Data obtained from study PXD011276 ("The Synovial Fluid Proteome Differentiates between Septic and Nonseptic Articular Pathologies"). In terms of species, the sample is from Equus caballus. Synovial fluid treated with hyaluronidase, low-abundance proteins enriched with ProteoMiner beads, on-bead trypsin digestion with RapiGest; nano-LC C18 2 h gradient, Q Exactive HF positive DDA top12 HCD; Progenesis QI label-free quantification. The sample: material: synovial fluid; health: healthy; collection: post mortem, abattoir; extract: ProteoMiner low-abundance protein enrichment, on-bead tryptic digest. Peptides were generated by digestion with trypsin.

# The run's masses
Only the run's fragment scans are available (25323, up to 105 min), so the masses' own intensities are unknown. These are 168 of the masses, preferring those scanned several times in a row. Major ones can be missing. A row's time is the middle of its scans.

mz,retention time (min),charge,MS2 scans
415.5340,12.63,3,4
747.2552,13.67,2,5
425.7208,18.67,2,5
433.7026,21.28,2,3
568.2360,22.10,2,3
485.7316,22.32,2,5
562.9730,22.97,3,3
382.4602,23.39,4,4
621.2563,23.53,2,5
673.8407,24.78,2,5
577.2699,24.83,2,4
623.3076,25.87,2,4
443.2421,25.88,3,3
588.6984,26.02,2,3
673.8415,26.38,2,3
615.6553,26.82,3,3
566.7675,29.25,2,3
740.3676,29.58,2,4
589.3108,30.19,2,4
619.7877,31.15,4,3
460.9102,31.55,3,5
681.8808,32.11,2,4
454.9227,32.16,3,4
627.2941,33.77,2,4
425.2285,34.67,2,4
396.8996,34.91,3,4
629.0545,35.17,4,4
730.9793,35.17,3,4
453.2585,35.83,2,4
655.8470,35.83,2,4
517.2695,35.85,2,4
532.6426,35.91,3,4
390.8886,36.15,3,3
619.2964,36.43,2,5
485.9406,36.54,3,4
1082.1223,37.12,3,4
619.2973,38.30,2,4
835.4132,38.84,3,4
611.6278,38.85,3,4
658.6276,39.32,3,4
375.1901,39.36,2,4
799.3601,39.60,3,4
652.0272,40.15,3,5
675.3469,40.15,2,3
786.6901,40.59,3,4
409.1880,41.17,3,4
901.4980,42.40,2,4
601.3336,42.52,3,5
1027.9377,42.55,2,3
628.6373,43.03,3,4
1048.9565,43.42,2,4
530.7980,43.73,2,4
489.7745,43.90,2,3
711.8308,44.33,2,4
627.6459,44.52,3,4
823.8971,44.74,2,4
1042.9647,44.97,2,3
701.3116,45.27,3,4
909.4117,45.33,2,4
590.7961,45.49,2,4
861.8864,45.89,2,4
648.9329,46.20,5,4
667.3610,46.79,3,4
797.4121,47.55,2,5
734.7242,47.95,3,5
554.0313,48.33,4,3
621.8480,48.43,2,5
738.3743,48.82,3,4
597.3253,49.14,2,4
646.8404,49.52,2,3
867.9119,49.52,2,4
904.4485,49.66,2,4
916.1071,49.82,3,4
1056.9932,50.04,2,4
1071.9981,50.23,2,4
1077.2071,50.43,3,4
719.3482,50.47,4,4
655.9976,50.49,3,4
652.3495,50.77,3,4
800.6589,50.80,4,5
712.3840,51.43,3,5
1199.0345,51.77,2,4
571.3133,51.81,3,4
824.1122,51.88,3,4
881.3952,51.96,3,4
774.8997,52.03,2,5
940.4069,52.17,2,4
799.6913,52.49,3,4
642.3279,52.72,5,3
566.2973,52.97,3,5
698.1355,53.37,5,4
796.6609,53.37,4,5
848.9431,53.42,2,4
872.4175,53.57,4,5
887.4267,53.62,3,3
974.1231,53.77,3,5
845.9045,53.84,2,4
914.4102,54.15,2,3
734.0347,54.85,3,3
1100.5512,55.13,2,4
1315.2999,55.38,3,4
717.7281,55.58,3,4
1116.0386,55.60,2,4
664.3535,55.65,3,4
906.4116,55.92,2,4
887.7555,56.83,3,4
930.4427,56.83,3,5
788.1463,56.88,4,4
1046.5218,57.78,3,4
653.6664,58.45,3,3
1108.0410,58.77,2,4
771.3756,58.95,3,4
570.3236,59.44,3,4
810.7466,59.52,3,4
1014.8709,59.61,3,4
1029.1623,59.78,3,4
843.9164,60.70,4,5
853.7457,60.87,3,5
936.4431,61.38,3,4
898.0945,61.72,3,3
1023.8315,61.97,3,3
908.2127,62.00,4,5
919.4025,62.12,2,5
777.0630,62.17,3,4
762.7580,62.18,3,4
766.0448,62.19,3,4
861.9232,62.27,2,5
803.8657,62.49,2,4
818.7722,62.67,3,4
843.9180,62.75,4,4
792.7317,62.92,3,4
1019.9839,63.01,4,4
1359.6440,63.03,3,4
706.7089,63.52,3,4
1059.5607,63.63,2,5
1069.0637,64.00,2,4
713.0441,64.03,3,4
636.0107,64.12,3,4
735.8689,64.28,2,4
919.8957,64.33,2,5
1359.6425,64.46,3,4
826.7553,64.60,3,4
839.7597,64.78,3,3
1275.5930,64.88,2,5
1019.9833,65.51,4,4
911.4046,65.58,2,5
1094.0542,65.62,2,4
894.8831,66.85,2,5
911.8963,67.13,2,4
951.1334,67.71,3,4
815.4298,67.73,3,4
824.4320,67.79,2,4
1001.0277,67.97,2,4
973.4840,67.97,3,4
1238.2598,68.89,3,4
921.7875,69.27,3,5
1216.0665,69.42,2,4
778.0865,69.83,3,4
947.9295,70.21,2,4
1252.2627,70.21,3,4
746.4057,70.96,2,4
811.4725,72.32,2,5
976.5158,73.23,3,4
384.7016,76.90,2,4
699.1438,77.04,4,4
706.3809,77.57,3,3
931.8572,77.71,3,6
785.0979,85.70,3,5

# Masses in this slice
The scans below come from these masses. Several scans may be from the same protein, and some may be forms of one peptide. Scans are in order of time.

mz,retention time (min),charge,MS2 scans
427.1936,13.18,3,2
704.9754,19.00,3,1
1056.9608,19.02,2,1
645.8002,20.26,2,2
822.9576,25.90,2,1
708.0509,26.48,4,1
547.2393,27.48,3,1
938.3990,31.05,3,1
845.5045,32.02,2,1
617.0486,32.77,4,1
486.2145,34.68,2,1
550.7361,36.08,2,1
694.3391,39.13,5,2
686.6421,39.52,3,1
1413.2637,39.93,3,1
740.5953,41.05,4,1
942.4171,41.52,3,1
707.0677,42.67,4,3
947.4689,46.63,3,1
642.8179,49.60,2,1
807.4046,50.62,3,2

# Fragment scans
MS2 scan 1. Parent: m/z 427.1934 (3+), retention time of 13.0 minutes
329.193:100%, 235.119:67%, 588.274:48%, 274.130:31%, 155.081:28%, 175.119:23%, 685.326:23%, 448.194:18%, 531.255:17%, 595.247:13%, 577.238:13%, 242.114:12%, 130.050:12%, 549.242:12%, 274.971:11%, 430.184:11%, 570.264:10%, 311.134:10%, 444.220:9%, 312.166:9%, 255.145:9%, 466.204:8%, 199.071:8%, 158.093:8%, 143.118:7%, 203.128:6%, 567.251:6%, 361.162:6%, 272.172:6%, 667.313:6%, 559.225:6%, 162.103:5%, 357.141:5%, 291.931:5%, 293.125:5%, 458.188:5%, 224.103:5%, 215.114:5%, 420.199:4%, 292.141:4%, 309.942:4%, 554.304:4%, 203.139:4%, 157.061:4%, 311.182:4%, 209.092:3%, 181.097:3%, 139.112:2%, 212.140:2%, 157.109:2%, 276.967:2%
Matched peaks: 175.119: y1, 272.172: y2, 329.193: y3, 444.220: y4, 531.255: y5, 588.274: y6, 685.326: y7, 235.119: b2, 292.141: b3, 466.204: b5, 595.247: b6, 157.109: y1-H2O, 158.093: y1-NH3, 255.145: y2-NH3, 311.182: y3-H2O, 312.166: y3-NH3, 570.264: y6-H2O, 667.313: y7-H2O, 274.130: b3-H2O, 361.162: b4-H2O, 448.194: b5-H2O, 577.238: b6-H2O, 567.251: a6, 155.081: int(PG), 224.103: int(PGS-H2O), 242.114: int(PGS), 357.141: int(PGSD), 458.188: int(PGSSE)
Best hit: HPGSSEPGSDGPR
Confidence: secure, 99%
Protein: Fibrinogen alpha chain (FGA, A0A3Q2HTG2)

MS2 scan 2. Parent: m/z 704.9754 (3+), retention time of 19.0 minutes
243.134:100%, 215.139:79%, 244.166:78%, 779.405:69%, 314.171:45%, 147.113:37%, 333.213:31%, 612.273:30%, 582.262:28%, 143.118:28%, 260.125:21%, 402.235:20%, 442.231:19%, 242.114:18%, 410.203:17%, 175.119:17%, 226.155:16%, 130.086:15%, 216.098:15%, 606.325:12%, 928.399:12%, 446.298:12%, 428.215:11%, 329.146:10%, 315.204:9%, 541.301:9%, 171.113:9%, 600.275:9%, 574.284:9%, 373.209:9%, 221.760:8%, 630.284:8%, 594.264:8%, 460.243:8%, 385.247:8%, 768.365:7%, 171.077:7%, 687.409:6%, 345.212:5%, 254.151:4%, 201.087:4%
Matched peaks: 147.113: y1, 244.166: y2, 315.204: y3, 402.235: y4, 574.284: y6, 768.365: y8, 928.399: y9, 243.134: b2, 314.171: b3, 130.086: y1-NH3, 226.155: y2-H2O, 215.139: a2, 143.118: int(AV-CO), 171.113: int(AV), 201.087: int(EA), 216.098: int(SQ)
Best hit: LEAVSQSSDMHC(cam)GHGDSAPK
Confidence: probable, 90%
Protein: Adenylyl cyclase-associated protein (A0A9L0R5P4)

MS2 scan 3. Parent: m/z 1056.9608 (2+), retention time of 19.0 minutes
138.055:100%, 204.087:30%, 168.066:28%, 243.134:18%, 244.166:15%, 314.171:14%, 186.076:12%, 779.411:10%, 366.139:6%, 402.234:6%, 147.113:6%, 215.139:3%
The same neutral mass as scan 2, in a different charge state and at about the same time. Recurring here: that scan's b2, b3, y1, y2 and y4.
Matched peaks: 147.113: y1, 244.166: y2, 402.234: y4, 243.134: b2, 314.171: b3, 215.139: a2
Best hit: LEAVSQSSDMHC(cam)GHGDSAPK
Confidence: probable, 90%
Protein: Adenylyl cyclase-associated protein (A0A9L0R5P4)

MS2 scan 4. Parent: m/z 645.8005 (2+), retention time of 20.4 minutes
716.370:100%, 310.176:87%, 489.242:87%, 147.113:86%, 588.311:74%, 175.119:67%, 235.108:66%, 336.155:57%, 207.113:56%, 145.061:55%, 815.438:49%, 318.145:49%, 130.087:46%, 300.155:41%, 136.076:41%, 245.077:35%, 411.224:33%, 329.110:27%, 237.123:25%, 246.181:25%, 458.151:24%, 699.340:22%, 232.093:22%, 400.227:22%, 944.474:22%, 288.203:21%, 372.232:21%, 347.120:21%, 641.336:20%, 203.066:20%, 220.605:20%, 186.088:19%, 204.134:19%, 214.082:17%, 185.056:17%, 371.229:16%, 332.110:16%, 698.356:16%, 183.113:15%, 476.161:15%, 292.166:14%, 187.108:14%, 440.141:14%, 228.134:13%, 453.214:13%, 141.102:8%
Matched peaks: 175.119: y1, 489.242: y4, 588.311: y5, 716.370: y6, 815.438: y7, 944.474: y8, 145.061: b2, 232.093: b3, 347.120: b4, 476.161: b5, 698.356: y6-H2O, 699.340: y6-NH3, 214.082: b3-H2O, 329.110: b4-H2O, 458.151: b5-H2O, 332.110: int(SDE)
Best hit: SGSDEVQVGQER
Confidence: secure, 99%
Protein: Complement C3 (C3, A0A9L0RG95)

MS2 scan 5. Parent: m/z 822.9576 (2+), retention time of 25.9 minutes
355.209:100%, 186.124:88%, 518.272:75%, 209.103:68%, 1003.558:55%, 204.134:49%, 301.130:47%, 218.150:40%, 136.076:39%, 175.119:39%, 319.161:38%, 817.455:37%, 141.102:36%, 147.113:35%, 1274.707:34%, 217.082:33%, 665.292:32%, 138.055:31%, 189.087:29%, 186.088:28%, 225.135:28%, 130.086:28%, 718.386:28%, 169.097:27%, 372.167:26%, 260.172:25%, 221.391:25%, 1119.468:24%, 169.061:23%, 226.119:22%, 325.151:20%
Matched peaks: 147.113: y1, 218.150: y2, 355.209: y3, 518.272: y4, 718.386: y6, 817.455: y7, 1003.558: y9, 1274.707: y12, 186.124: b2, 130.086: y1-NH3, 169.097: b2-NH3, 225.135: b3-H2O, 226.119: b3-NH3, 186.088: int(GQ), 209.103: int(HA), 301.130: int(YH), 372.167: int(YHA), 136.076: Y immonium
Best hit: GKGQGTLSVVTVYHAK
Confidence: secure, 99%
Protein: Complement C3 (C3, A0A9L0RG95)

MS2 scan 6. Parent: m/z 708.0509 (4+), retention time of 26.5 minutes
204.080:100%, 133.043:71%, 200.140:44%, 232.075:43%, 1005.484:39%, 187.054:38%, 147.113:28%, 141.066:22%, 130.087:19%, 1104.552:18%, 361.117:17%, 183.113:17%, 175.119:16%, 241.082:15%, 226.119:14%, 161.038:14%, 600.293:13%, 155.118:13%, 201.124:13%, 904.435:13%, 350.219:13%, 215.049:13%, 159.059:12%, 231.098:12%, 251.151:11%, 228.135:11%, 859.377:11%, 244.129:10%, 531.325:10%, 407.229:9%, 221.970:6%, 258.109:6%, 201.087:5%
Matched peaks: 147.113: y1, 531.325: y4, 904.435: y7, 1005.484: y8, 1104.552: y9, 600.293: y15(3+), 232.075: b2, 361.117: b3, 130.087: y1-NH3, 244.129: y2-H2O, 133.043: a1, 204.080: a2, 183.113: int(VT-H2O), 201.087: int(AE), 201.124: int(VT), 231.098: int(TE)
Best hit: C(cam)AEESC(cam)FM(ox)HQADDKVTEEDRLDK
Confidence: probable, 90%
Protein: Complement C3 (C3, A0A9L0RG95)

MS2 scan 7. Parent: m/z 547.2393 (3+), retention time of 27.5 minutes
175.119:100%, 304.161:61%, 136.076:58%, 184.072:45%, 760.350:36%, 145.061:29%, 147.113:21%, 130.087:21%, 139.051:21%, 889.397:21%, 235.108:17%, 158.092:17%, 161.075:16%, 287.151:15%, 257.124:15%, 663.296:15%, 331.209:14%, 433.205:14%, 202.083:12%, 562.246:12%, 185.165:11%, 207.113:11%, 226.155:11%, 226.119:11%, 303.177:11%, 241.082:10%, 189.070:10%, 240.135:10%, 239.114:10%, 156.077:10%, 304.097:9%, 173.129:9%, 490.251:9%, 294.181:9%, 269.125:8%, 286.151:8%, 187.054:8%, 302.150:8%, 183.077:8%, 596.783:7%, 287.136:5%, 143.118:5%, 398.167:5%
Matched peaks: 175.119: y1, 304.161: y2, 433.205: y3, 562.246: y4, 663.296: y5, 760.350: y6, 889.397: y7, 596.783: y9(2+), 145.061: b2, 202.083: b3, 158.092: y1-NH3, 286.151: y2-H2O, 287.136: y2-NH3, 184.072: b3-H2O, 161.075: int(GM-CO), 189.070: int(GM), 304.097: int(GMD)
Best hit: GSGMDFREPTEEER
Confidence: secure, 99%
Protein: Eukaryotic translation initiation factor 4H (EIF4H, A0A9L0SQ75)

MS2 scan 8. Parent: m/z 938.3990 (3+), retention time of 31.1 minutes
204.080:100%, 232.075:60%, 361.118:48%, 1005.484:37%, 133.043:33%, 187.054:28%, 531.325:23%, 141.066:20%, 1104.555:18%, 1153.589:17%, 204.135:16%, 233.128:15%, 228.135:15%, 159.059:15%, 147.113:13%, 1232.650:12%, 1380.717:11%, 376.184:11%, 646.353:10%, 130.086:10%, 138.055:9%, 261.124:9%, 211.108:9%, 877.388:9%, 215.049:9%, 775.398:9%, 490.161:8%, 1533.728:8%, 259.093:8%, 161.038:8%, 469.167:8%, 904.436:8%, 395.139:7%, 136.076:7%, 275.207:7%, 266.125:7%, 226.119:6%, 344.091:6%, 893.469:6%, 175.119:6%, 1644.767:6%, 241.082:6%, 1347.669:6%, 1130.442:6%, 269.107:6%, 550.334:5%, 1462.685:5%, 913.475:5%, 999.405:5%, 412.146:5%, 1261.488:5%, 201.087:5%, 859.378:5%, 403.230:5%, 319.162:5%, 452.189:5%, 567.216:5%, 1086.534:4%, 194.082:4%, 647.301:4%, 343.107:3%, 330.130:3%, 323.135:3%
Compared with scan 6, the neutral mass is about 16.00 Da lighter. Shared peaks include that scan's b2, b3, y1, y4, y7, y8 and y9.
Matched peaks: 147.113: y1, 531.325: y4, 646.353: y5, 775.398: y6, 904.436: y7, 1005.484: y8, 1104.555: y9, 1232.650: y10, 1347.669: y11, 1533.728: y13, 232.075: b2, 361.118: b3, 490.161: b4, 130.086: y1-NH3, 1086.534: y9-H2O, 1644.767: y14-NH3, 343.107: b3-H2O, 133.043: a1, 204.080: a2, 201.087: int(AE), 241.082: int(EE-H2O), 259.093: int(EE), 266.125: int(HQ), 269.107: int(MH), 330.130: int(AEE), 395.139: int(SC(cam)F), 452.189: int(HQAD)
Best hit: C(cam)AEESC(cam)FMHQADDKVTEEDRLDK
Confidence: secure, 99%
Protein: Complement C3 (C3, A0A9L0RG95)

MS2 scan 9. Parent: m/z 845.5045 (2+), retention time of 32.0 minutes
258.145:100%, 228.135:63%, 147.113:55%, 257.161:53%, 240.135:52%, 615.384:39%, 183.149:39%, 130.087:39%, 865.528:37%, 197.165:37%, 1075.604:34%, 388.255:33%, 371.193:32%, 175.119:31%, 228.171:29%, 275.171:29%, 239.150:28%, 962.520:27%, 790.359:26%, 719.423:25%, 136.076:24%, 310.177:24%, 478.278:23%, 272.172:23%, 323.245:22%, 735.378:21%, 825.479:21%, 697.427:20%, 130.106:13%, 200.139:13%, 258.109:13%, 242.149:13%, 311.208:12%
Matched peaks: 147.113: y1, 275.171: y2, 388.255: y3, 615.384: y5, 865.528: y7, 228.171: b2, 697.427: b6, 825.479: b7, 130.087: y1-NH3, 257.161: y2-H2O, 258.145: y2-NH3, 323.245: b3-H2O, 200.139: int(QV-CO), 228.135: int(QV), 242.149: int(LQ), 258.109: int(EQ), 371.193: int(IEQ), 478.278: int(VQHI)
Best hit: KVIEQVQHINLLQK
Confidence: secure, 99%
Protein: Fibrinogen alpha chain (FGA, A0A3Q2HTG2)

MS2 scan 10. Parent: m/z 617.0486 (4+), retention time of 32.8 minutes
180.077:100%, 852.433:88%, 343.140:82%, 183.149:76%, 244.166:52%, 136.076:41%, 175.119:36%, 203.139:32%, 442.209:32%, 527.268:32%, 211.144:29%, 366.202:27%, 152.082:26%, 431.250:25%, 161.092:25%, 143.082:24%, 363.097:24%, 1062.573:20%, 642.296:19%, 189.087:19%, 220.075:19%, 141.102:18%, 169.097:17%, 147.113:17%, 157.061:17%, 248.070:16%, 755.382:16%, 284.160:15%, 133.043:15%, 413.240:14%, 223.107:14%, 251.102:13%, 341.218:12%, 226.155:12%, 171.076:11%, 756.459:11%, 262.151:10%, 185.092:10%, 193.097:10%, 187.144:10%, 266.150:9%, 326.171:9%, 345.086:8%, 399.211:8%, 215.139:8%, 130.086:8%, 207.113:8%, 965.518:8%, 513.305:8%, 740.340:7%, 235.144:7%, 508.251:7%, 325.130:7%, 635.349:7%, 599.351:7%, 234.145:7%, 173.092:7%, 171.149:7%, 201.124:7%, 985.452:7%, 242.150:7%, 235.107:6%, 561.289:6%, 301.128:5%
Matched peaks: 175.119: y1, 262.151: y2, 399.211: y3, 527.268: y4, 642.296: y5, 755.382: y6, 852.433: y7, 965.518: y8, 1062.573: y9, 189.087: b2, 171.076: b2-H2O, 284.160: b3-H2O, 161.092: a2, 266.150: int(PAP), 326.171: int(PLD), 136.076: Y immonium
Best hit: STLQDSHEYSSPAPLPLDQHSR
Confidence: probable, 90%
Protein: Leupaxin (LPXN, A0A9L0RPQ6)

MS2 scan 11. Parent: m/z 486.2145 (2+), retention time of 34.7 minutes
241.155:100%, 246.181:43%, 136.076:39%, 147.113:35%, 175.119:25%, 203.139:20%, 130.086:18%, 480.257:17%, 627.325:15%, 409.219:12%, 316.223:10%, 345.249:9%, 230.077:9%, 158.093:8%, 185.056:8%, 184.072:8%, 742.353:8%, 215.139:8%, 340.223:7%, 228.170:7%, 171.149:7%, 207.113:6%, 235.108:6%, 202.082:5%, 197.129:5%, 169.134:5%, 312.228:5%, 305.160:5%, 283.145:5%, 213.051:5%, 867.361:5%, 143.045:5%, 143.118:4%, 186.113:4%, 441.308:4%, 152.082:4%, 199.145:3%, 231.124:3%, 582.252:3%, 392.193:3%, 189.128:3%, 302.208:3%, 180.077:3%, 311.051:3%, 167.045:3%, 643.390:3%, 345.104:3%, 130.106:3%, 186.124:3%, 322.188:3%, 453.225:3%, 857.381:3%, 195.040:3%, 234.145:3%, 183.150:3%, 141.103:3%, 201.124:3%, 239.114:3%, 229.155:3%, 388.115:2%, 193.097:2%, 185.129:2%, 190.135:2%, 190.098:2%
Matched peaks: 175.119: y1, 322.188: y2, 409.219: y3, 480.257: y4, 627.325: y5, 742.353: y6, 857.381: y7, 230.077: b2, 345.104: b3, 158.093: y1-NH3, 305.160: y2-NH3, 392.193: y3-NH3, 213.051: b2-NH3, 202.082: a2
Best hit: NDDFASFR
Confidence: secure, 99%
Protein: Histidine-rich glycoprotein (hrg, A0A915VF08)

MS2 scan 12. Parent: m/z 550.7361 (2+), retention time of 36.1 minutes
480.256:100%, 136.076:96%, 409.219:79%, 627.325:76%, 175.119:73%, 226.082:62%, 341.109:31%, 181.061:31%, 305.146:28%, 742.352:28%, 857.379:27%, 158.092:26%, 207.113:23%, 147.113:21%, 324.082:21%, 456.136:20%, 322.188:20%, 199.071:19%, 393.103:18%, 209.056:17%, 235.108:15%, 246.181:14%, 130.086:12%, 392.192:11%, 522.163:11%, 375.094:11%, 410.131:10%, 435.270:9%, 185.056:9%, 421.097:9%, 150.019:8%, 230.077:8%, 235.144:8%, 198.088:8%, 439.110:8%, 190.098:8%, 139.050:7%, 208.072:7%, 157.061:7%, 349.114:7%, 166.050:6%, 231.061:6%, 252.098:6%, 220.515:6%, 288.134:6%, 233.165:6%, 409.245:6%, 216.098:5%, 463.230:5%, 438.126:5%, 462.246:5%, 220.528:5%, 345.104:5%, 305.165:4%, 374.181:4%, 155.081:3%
Against scan 11, the neutral mass is about 129.04 Da heavier. Shared peaks include that scan's y1, y2, y3, y4, y5, y6 and y7.
Matched peaks: 175.119: y1, 322.188: y2, 409.219: y3, 480.256: y4, 627.325: y5, 742.352: y6, 857.379: y7, 158.092: y1-NH3, 305.165: y2-NH3, 392.192: y3-NH3, 462.246: y4-H2O, 463.230: y4-NH3, 226.082: b2-H2O, 341.109: b3-H2O, 456.136: b4-H2O, 216.098: a2, 207.113: int(SF-CO), 230.077: int(ND), 231.061: int(DD), 235.108: int(SF), 345.104: int(NDD)
Best hit: ENDDFASFR
Confidence: secure, 99%
Protein: Histidine-rich glycoprotein (hrg, A0A915VF08)

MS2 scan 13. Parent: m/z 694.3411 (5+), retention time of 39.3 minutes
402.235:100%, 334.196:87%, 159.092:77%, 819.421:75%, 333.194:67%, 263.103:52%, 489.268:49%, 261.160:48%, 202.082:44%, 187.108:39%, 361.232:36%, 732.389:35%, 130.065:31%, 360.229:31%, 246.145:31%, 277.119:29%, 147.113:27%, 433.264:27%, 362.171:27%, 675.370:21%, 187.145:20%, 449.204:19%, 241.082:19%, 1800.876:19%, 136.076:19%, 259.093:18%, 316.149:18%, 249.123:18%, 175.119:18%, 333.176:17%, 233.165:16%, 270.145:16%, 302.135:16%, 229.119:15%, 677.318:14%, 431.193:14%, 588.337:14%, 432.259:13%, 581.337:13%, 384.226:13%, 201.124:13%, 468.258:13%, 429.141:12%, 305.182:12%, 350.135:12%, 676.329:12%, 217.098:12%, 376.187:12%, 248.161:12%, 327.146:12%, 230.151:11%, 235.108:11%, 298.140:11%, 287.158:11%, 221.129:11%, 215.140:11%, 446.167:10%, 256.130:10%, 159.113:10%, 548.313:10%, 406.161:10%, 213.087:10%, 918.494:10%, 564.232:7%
Matched peaks: 147.113: y1, 248.161: y2, 305.182: y3, 402.235: y4, 489.268: y5, 588.337: y6, 675.370: y7, 732.389: y8, 819.421: y9, 918.494: y10, 468.258: b4, 1800.876: b17, 230.151: y2-H2O, 384.226: y4-H2O, 256.130: int(PGT), 298.140: int(EVS-H2O), 316.149: int(EVS), 406.161: int(FEE), 159.092: W immonium
Best hit: VRPDSSGHGNTRPINPDWGTFEEVSGSVSPGTK
Confidence: probable, 90%
Protein: Fibrinogen alpha chain (FGA, A0A3Q2HTG2)

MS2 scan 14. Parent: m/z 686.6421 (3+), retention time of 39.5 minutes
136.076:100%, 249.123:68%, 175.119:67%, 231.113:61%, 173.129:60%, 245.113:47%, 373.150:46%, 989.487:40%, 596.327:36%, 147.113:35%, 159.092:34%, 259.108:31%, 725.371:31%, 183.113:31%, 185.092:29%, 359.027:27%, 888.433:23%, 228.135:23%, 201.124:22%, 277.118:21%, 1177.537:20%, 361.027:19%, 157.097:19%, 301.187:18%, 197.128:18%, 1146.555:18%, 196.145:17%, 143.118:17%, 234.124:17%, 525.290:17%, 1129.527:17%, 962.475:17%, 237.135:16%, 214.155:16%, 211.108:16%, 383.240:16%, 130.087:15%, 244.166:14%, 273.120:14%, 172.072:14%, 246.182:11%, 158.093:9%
Matched peaks: 175.119: y1, 525.290: y4, 596.327: y5, 725.371: y6, 888.433: y7, 989.487: y8, 1177.537: y10, 277.118: b2, 158.093: y1-NH3, 259.108: b2-H2O, 373.150: b3-H2O, 249.123: a2, 172.072: int(NG), 237.135: int(HV), 273.120: int(TNG), 136.076: Y immonium
Best hit: EFNFTNGAGMTYEANHVR
Confidence: probable, 90%
Protein: Dihydrodiol dehydrogenase (DHDH, F7C081)

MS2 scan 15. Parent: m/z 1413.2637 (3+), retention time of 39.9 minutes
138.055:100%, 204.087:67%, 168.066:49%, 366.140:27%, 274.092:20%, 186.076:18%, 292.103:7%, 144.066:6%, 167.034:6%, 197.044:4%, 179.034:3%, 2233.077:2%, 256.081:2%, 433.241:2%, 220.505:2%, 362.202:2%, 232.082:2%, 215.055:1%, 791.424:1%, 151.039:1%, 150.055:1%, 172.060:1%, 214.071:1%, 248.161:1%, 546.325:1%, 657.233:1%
Matched peaks: none made
Best hit: unknown

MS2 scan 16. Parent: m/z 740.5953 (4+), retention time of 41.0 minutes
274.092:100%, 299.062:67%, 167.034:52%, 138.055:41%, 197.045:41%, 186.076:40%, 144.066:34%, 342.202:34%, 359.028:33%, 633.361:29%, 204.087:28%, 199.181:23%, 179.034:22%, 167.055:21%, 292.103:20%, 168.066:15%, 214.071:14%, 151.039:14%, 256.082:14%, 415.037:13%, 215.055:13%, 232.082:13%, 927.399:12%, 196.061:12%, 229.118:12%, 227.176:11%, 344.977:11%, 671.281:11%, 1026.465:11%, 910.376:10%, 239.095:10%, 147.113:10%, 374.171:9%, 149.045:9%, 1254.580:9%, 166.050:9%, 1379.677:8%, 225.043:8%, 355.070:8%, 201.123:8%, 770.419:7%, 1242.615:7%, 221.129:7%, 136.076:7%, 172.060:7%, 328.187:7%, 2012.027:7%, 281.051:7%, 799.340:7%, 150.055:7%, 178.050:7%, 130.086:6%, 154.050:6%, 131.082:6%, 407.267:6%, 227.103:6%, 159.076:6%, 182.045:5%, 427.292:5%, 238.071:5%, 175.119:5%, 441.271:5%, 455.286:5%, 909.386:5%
Matched peaks: none made
Best hit: no peptide assigned

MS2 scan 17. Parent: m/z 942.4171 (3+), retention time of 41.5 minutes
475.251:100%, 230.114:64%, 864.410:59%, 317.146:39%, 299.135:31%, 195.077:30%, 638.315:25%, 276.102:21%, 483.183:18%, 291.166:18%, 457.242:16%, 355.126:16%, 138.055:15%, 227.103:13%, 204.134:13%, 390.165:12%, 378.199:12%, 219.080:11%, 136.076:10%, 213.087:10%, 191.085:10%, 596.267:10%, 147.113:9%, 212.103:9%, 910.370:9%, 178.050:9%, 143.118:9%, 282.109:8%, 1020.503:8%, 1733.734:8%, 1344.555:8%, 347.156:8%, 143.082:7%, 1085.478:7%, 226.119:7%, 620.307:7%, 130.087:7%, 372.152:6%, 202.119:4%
Matched peaks: 147.113: y1, 204.134: y2, 291.166: y3, 378.199: y4, 475.251: y5, 638.315: y6, 864.410: y8, 1020.503: y10, 230.114: b2, 317.146: b3, 130.087: y1-NH3, 457.242: y5-H2O, 620.307: y6-H2O, 212.103: b2-H2O, 213.087: b2-NH3, 299.135: b3-H2O, 1085.478: b21-H2O(2+), 202.119: a2, 191.085: int(SM-CO), 219.080: int(SM), 227.103: int(PE), 276.102: int(SMG), 390.165: int(PEY), 136.076: Y immonium
Best hit: TQSMGLGSDGFTDSHHFGVPEYPSSGK
Confidence: probable, 90%
Protein: Fibrinogen alpha chain (FGA, A0A3Q2HTG2)

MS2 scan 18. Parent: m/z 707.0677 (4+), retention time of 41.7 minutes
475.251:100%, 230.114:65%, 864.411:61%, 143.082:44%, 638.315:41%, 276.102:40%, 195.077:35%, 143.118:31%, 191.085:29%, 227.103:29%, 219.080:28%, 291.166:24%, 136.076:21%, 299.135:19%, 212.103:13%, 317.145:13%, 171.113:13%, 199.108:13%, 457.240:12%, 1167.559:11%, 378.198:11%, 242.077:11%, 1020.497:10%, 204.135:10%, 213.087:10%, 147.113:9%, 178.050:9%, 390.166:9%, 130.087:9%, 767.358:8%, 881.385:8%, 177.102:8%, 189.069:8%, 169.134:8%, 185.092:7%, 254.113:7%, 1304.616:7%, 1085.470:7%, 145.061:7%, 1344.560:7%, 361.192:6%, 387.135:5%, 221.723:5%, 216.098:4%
Same neutral mass as scan 17, at another charge and at about the same time. The peaks in common include that scan's y1, y2, y3, y4, y5, y6, y8 and y10.
Matched peaks: 147.113: y1, 204.135: y2, 291.166: y3, 378.198: y4, 475.251: y5, 638.315: y6, 767.358: y7, 864.411: y8, 1020.497: y10, 1167.559: y11, 1304.616: y12, 230.114: b2, 317.145: b3, 130.087: y1-NH3, 457.240: y5-H2O, 212.103: b2-H2O, 213.087: b2-NH3, 299.135: b3-H2O, 1085.470: b21-H2O(2+), 143.118: int(GL-CO), 145.061: int(GS), 171.113: int(GL), 185.092: int(PS), 189.069: int(MG), 191.085: int(SM-CO), 199.108: int(PE-CO), 216.098: int(QS), 219.080: int(SM), 227.103: int(PE), 276.102: int(SMG), 390.166: int(PEY), 136.076: Y immonium
Best hit: TQSMGLGSDGFTDSHHFGVPEYPSSGK
Confidence: secure, 99%
Protein: Fibrinogen alpha chain (FGA, A0A3Q2HTG2)

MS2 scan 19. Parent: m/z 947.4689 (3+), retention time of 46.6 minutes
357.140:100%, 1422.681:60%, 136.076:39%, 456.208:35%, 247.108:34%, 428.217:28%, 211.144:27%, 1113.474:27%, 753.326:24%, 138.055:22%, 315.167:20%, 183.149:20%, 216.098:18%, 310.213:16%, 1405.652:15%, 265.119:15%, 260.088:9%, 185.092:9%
Matched peaks: 753.326: y7, 1113.474: y10, 1422.681: y13, 265.119: b2, 1405.652: y13-NH3, 247.108: b2-H2O, 183.149: int(LP-CO), 185.092: int(PS), 211.144: int(LP), 216.098: int(SQ), 260.088: int(SGD), 310.213: int(VPL), 315.167: int(SQV), 357.140: int(PSGD), 456.208: int(PSGDV), 136.076: Y immonium
Best hit: YTASSQVLLPSGDVPLVC(cam)TVN(-nh3)HSNGNK
Confidence: outside chance, 15%
Next best: YTASSQVLLPSGDVPLVC(cam)TVNHSN(-nh3)GNK, outside chance, 15%; YTASSQVLLPSGDVPLVC(cam)TVNHSNGN(-nh3)K, outside chance, 15%
The doubt is over which residue is modified.
Protein: Ig mu chain C region (IGHM, A0A3Q2H908), if the peptide is right

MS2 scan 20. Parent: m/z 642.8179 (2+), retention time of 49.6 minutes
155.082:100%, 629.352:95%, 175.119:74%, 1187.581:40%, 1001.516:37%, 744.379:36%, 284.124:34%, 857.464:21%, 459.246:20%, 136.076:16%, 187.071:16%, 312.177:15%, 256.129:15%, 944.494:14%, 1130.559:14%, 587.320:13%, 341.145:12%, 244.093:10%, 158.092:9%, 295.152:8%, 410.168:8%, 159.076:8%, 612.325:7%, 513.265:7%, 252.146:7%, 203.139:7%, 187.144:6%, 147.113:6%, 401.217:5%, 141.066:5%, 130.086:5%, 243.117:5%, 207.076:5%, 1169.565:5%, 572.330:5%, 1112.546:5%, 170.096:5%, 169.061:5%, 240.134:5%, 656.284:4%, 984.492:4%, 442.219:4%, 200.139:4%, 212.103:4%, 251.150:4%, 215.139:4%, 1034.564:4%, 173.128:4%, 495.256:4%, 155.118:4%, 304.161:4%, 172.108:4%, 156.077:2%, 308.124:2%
Matched peaks: 175.119: y1, 312.177: y2, 459.246: y3, 572.330: y4, 629.352: y5, 744.379: y6, 857.464: y7, 944.494: y8, 1001.516: y9, 1130.559: y10, 1187.581: y11, 155.082: b2, 284.124: b3, 341.145: b4, 656.284: b7, 158.092: y1-NH3, 295.152: y2-NH3, 442.219: y3-NH3, 612.325: y5-NH3, 984.492: y9-NH3, 1112.546: y10-H2O, 1169.565: y11-H2O, 410.168: b5-H2O, 256.129: a3, 159.076: int(GE-CO), 169.061: int(GE-H2O), 187.071: int(GE), 244.093: int(GEG)
Best hit: PGEGSLDGLFHR
Confidence: secure, 99%
Protein: Fibrinogen alpha chain (FGA, A0A3Q2HTG2)

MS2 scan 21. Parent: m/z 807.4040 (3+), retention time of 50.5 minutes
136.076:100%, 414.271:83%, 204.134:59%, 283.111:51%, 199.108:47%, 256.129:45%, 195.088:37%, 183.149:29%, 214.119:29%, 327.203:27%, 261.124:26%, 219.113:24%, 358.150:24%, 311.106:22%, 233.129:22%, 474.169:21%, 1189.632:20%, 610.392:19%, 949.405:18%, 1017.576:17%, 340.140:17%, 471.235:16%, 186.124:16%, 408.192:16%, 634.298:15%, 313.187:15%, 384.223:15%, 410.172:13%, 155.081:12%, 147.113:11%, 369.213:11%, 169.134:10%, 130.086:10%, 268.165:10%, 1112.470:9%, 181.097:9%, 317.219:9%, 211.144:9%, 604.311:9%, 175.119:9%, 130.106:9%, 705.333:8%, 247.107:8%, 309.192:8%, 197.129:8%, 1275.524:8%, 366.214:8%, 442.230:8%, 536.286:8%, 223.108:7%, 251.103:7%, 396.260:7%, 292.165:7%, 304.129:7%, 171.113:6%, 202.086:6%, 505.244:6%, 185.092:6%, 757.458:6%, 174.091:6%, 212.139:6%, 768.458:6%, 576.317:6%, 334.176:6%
Matched peaks: none made
Best hit: none found

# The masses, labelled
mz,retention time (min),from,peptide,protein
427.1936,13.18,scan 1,HPGSSEPGSDGPR,FGA
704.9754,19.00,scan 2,LEAVSQSSDMHC(cam)GHGDSAPK,Adenylyl cyclase-associated protein (A0A9L0R5P4)
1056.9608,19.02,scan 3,LEAVSQSSDMHC(cam)GHGDSAPK,Adenylyl cyclase-associated protein (A0A9L0R5P4)
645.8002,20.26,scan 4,SGSDEVQVGQER,Complement C3 (A0A9L0RG95)
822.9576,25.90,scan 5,GKGQGTLSVVTVYHAK,Complement C3 (A0A9L0RG95)
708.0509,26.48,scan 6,C(cam)AEESC(cam)FM(ox)HQADDKVTEEDRLDK,Complement C3 (A0A9L0RG95)
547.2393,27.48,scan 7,GSGMDFREPTEEER,EIF4H
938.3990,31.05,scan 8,C(cam)AEESC(cam)FMHQADDKVTEEDRLDK,Complement C3 (A0A9L0RG95)
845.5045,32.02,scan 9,KVIEQVQHINLLQK,FGA
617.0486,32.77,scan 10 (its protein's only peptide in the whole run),STLQDSHEYSSPAPLPLDQHSR,LPXN (rests on one peptide)
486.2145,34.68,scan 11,NDDFASFR,hrg
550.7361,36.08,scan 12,ENDDFASFR,hrg
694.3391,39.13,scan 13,VRPDSSGHGNTRPINPDWGTFEEVSGSVSPGTK,FGA
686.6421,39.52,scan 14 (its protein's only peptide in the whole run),EFNFTNGAGMTYEANHVR,DHDH (rests on one peptide)
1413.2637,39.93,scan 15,no label,-
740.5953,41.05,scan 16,no label,-
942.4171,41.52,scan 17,TQSMGLGSDGFTDSHHFGVPEYPSSGK,FGA
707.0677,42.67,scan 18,TQSMGLGSDGFTDSHHFGVPEYPSSGK,FGA
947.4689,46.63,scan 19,YTASSQVLLPSGDVPLVC(cam)TVN(-nh3)HSNGNK (only a guess),"IGHM, if the peptide is right"
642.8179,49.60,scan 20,PGEGSLDGLFHR,FGA
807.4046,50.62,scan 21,no label,-

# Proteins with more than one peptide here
- Scans 1, 9, 13, 17, 18 and 20: 5 peptides of Fibrinogen alpha chain (FGA, A0A3Q2HTG2). These scans cover residues 141-154, 412-424, 499-531, 610-621 and 636-662 of its 733 residues.
- Scans 4, 5, 6 and 8: 3 peptides of Complement C3 (C3, A0A9L0RG95). These scans cover residues 1409-1424, 1586-1608 and 1644-1655 of its 1736 residues.
- Scans 11 and 12: 2 peptides of Histidine-rich glycoprotein (hrg, A0A915VF08). These scans cover residues 171-179 of its 509 residues.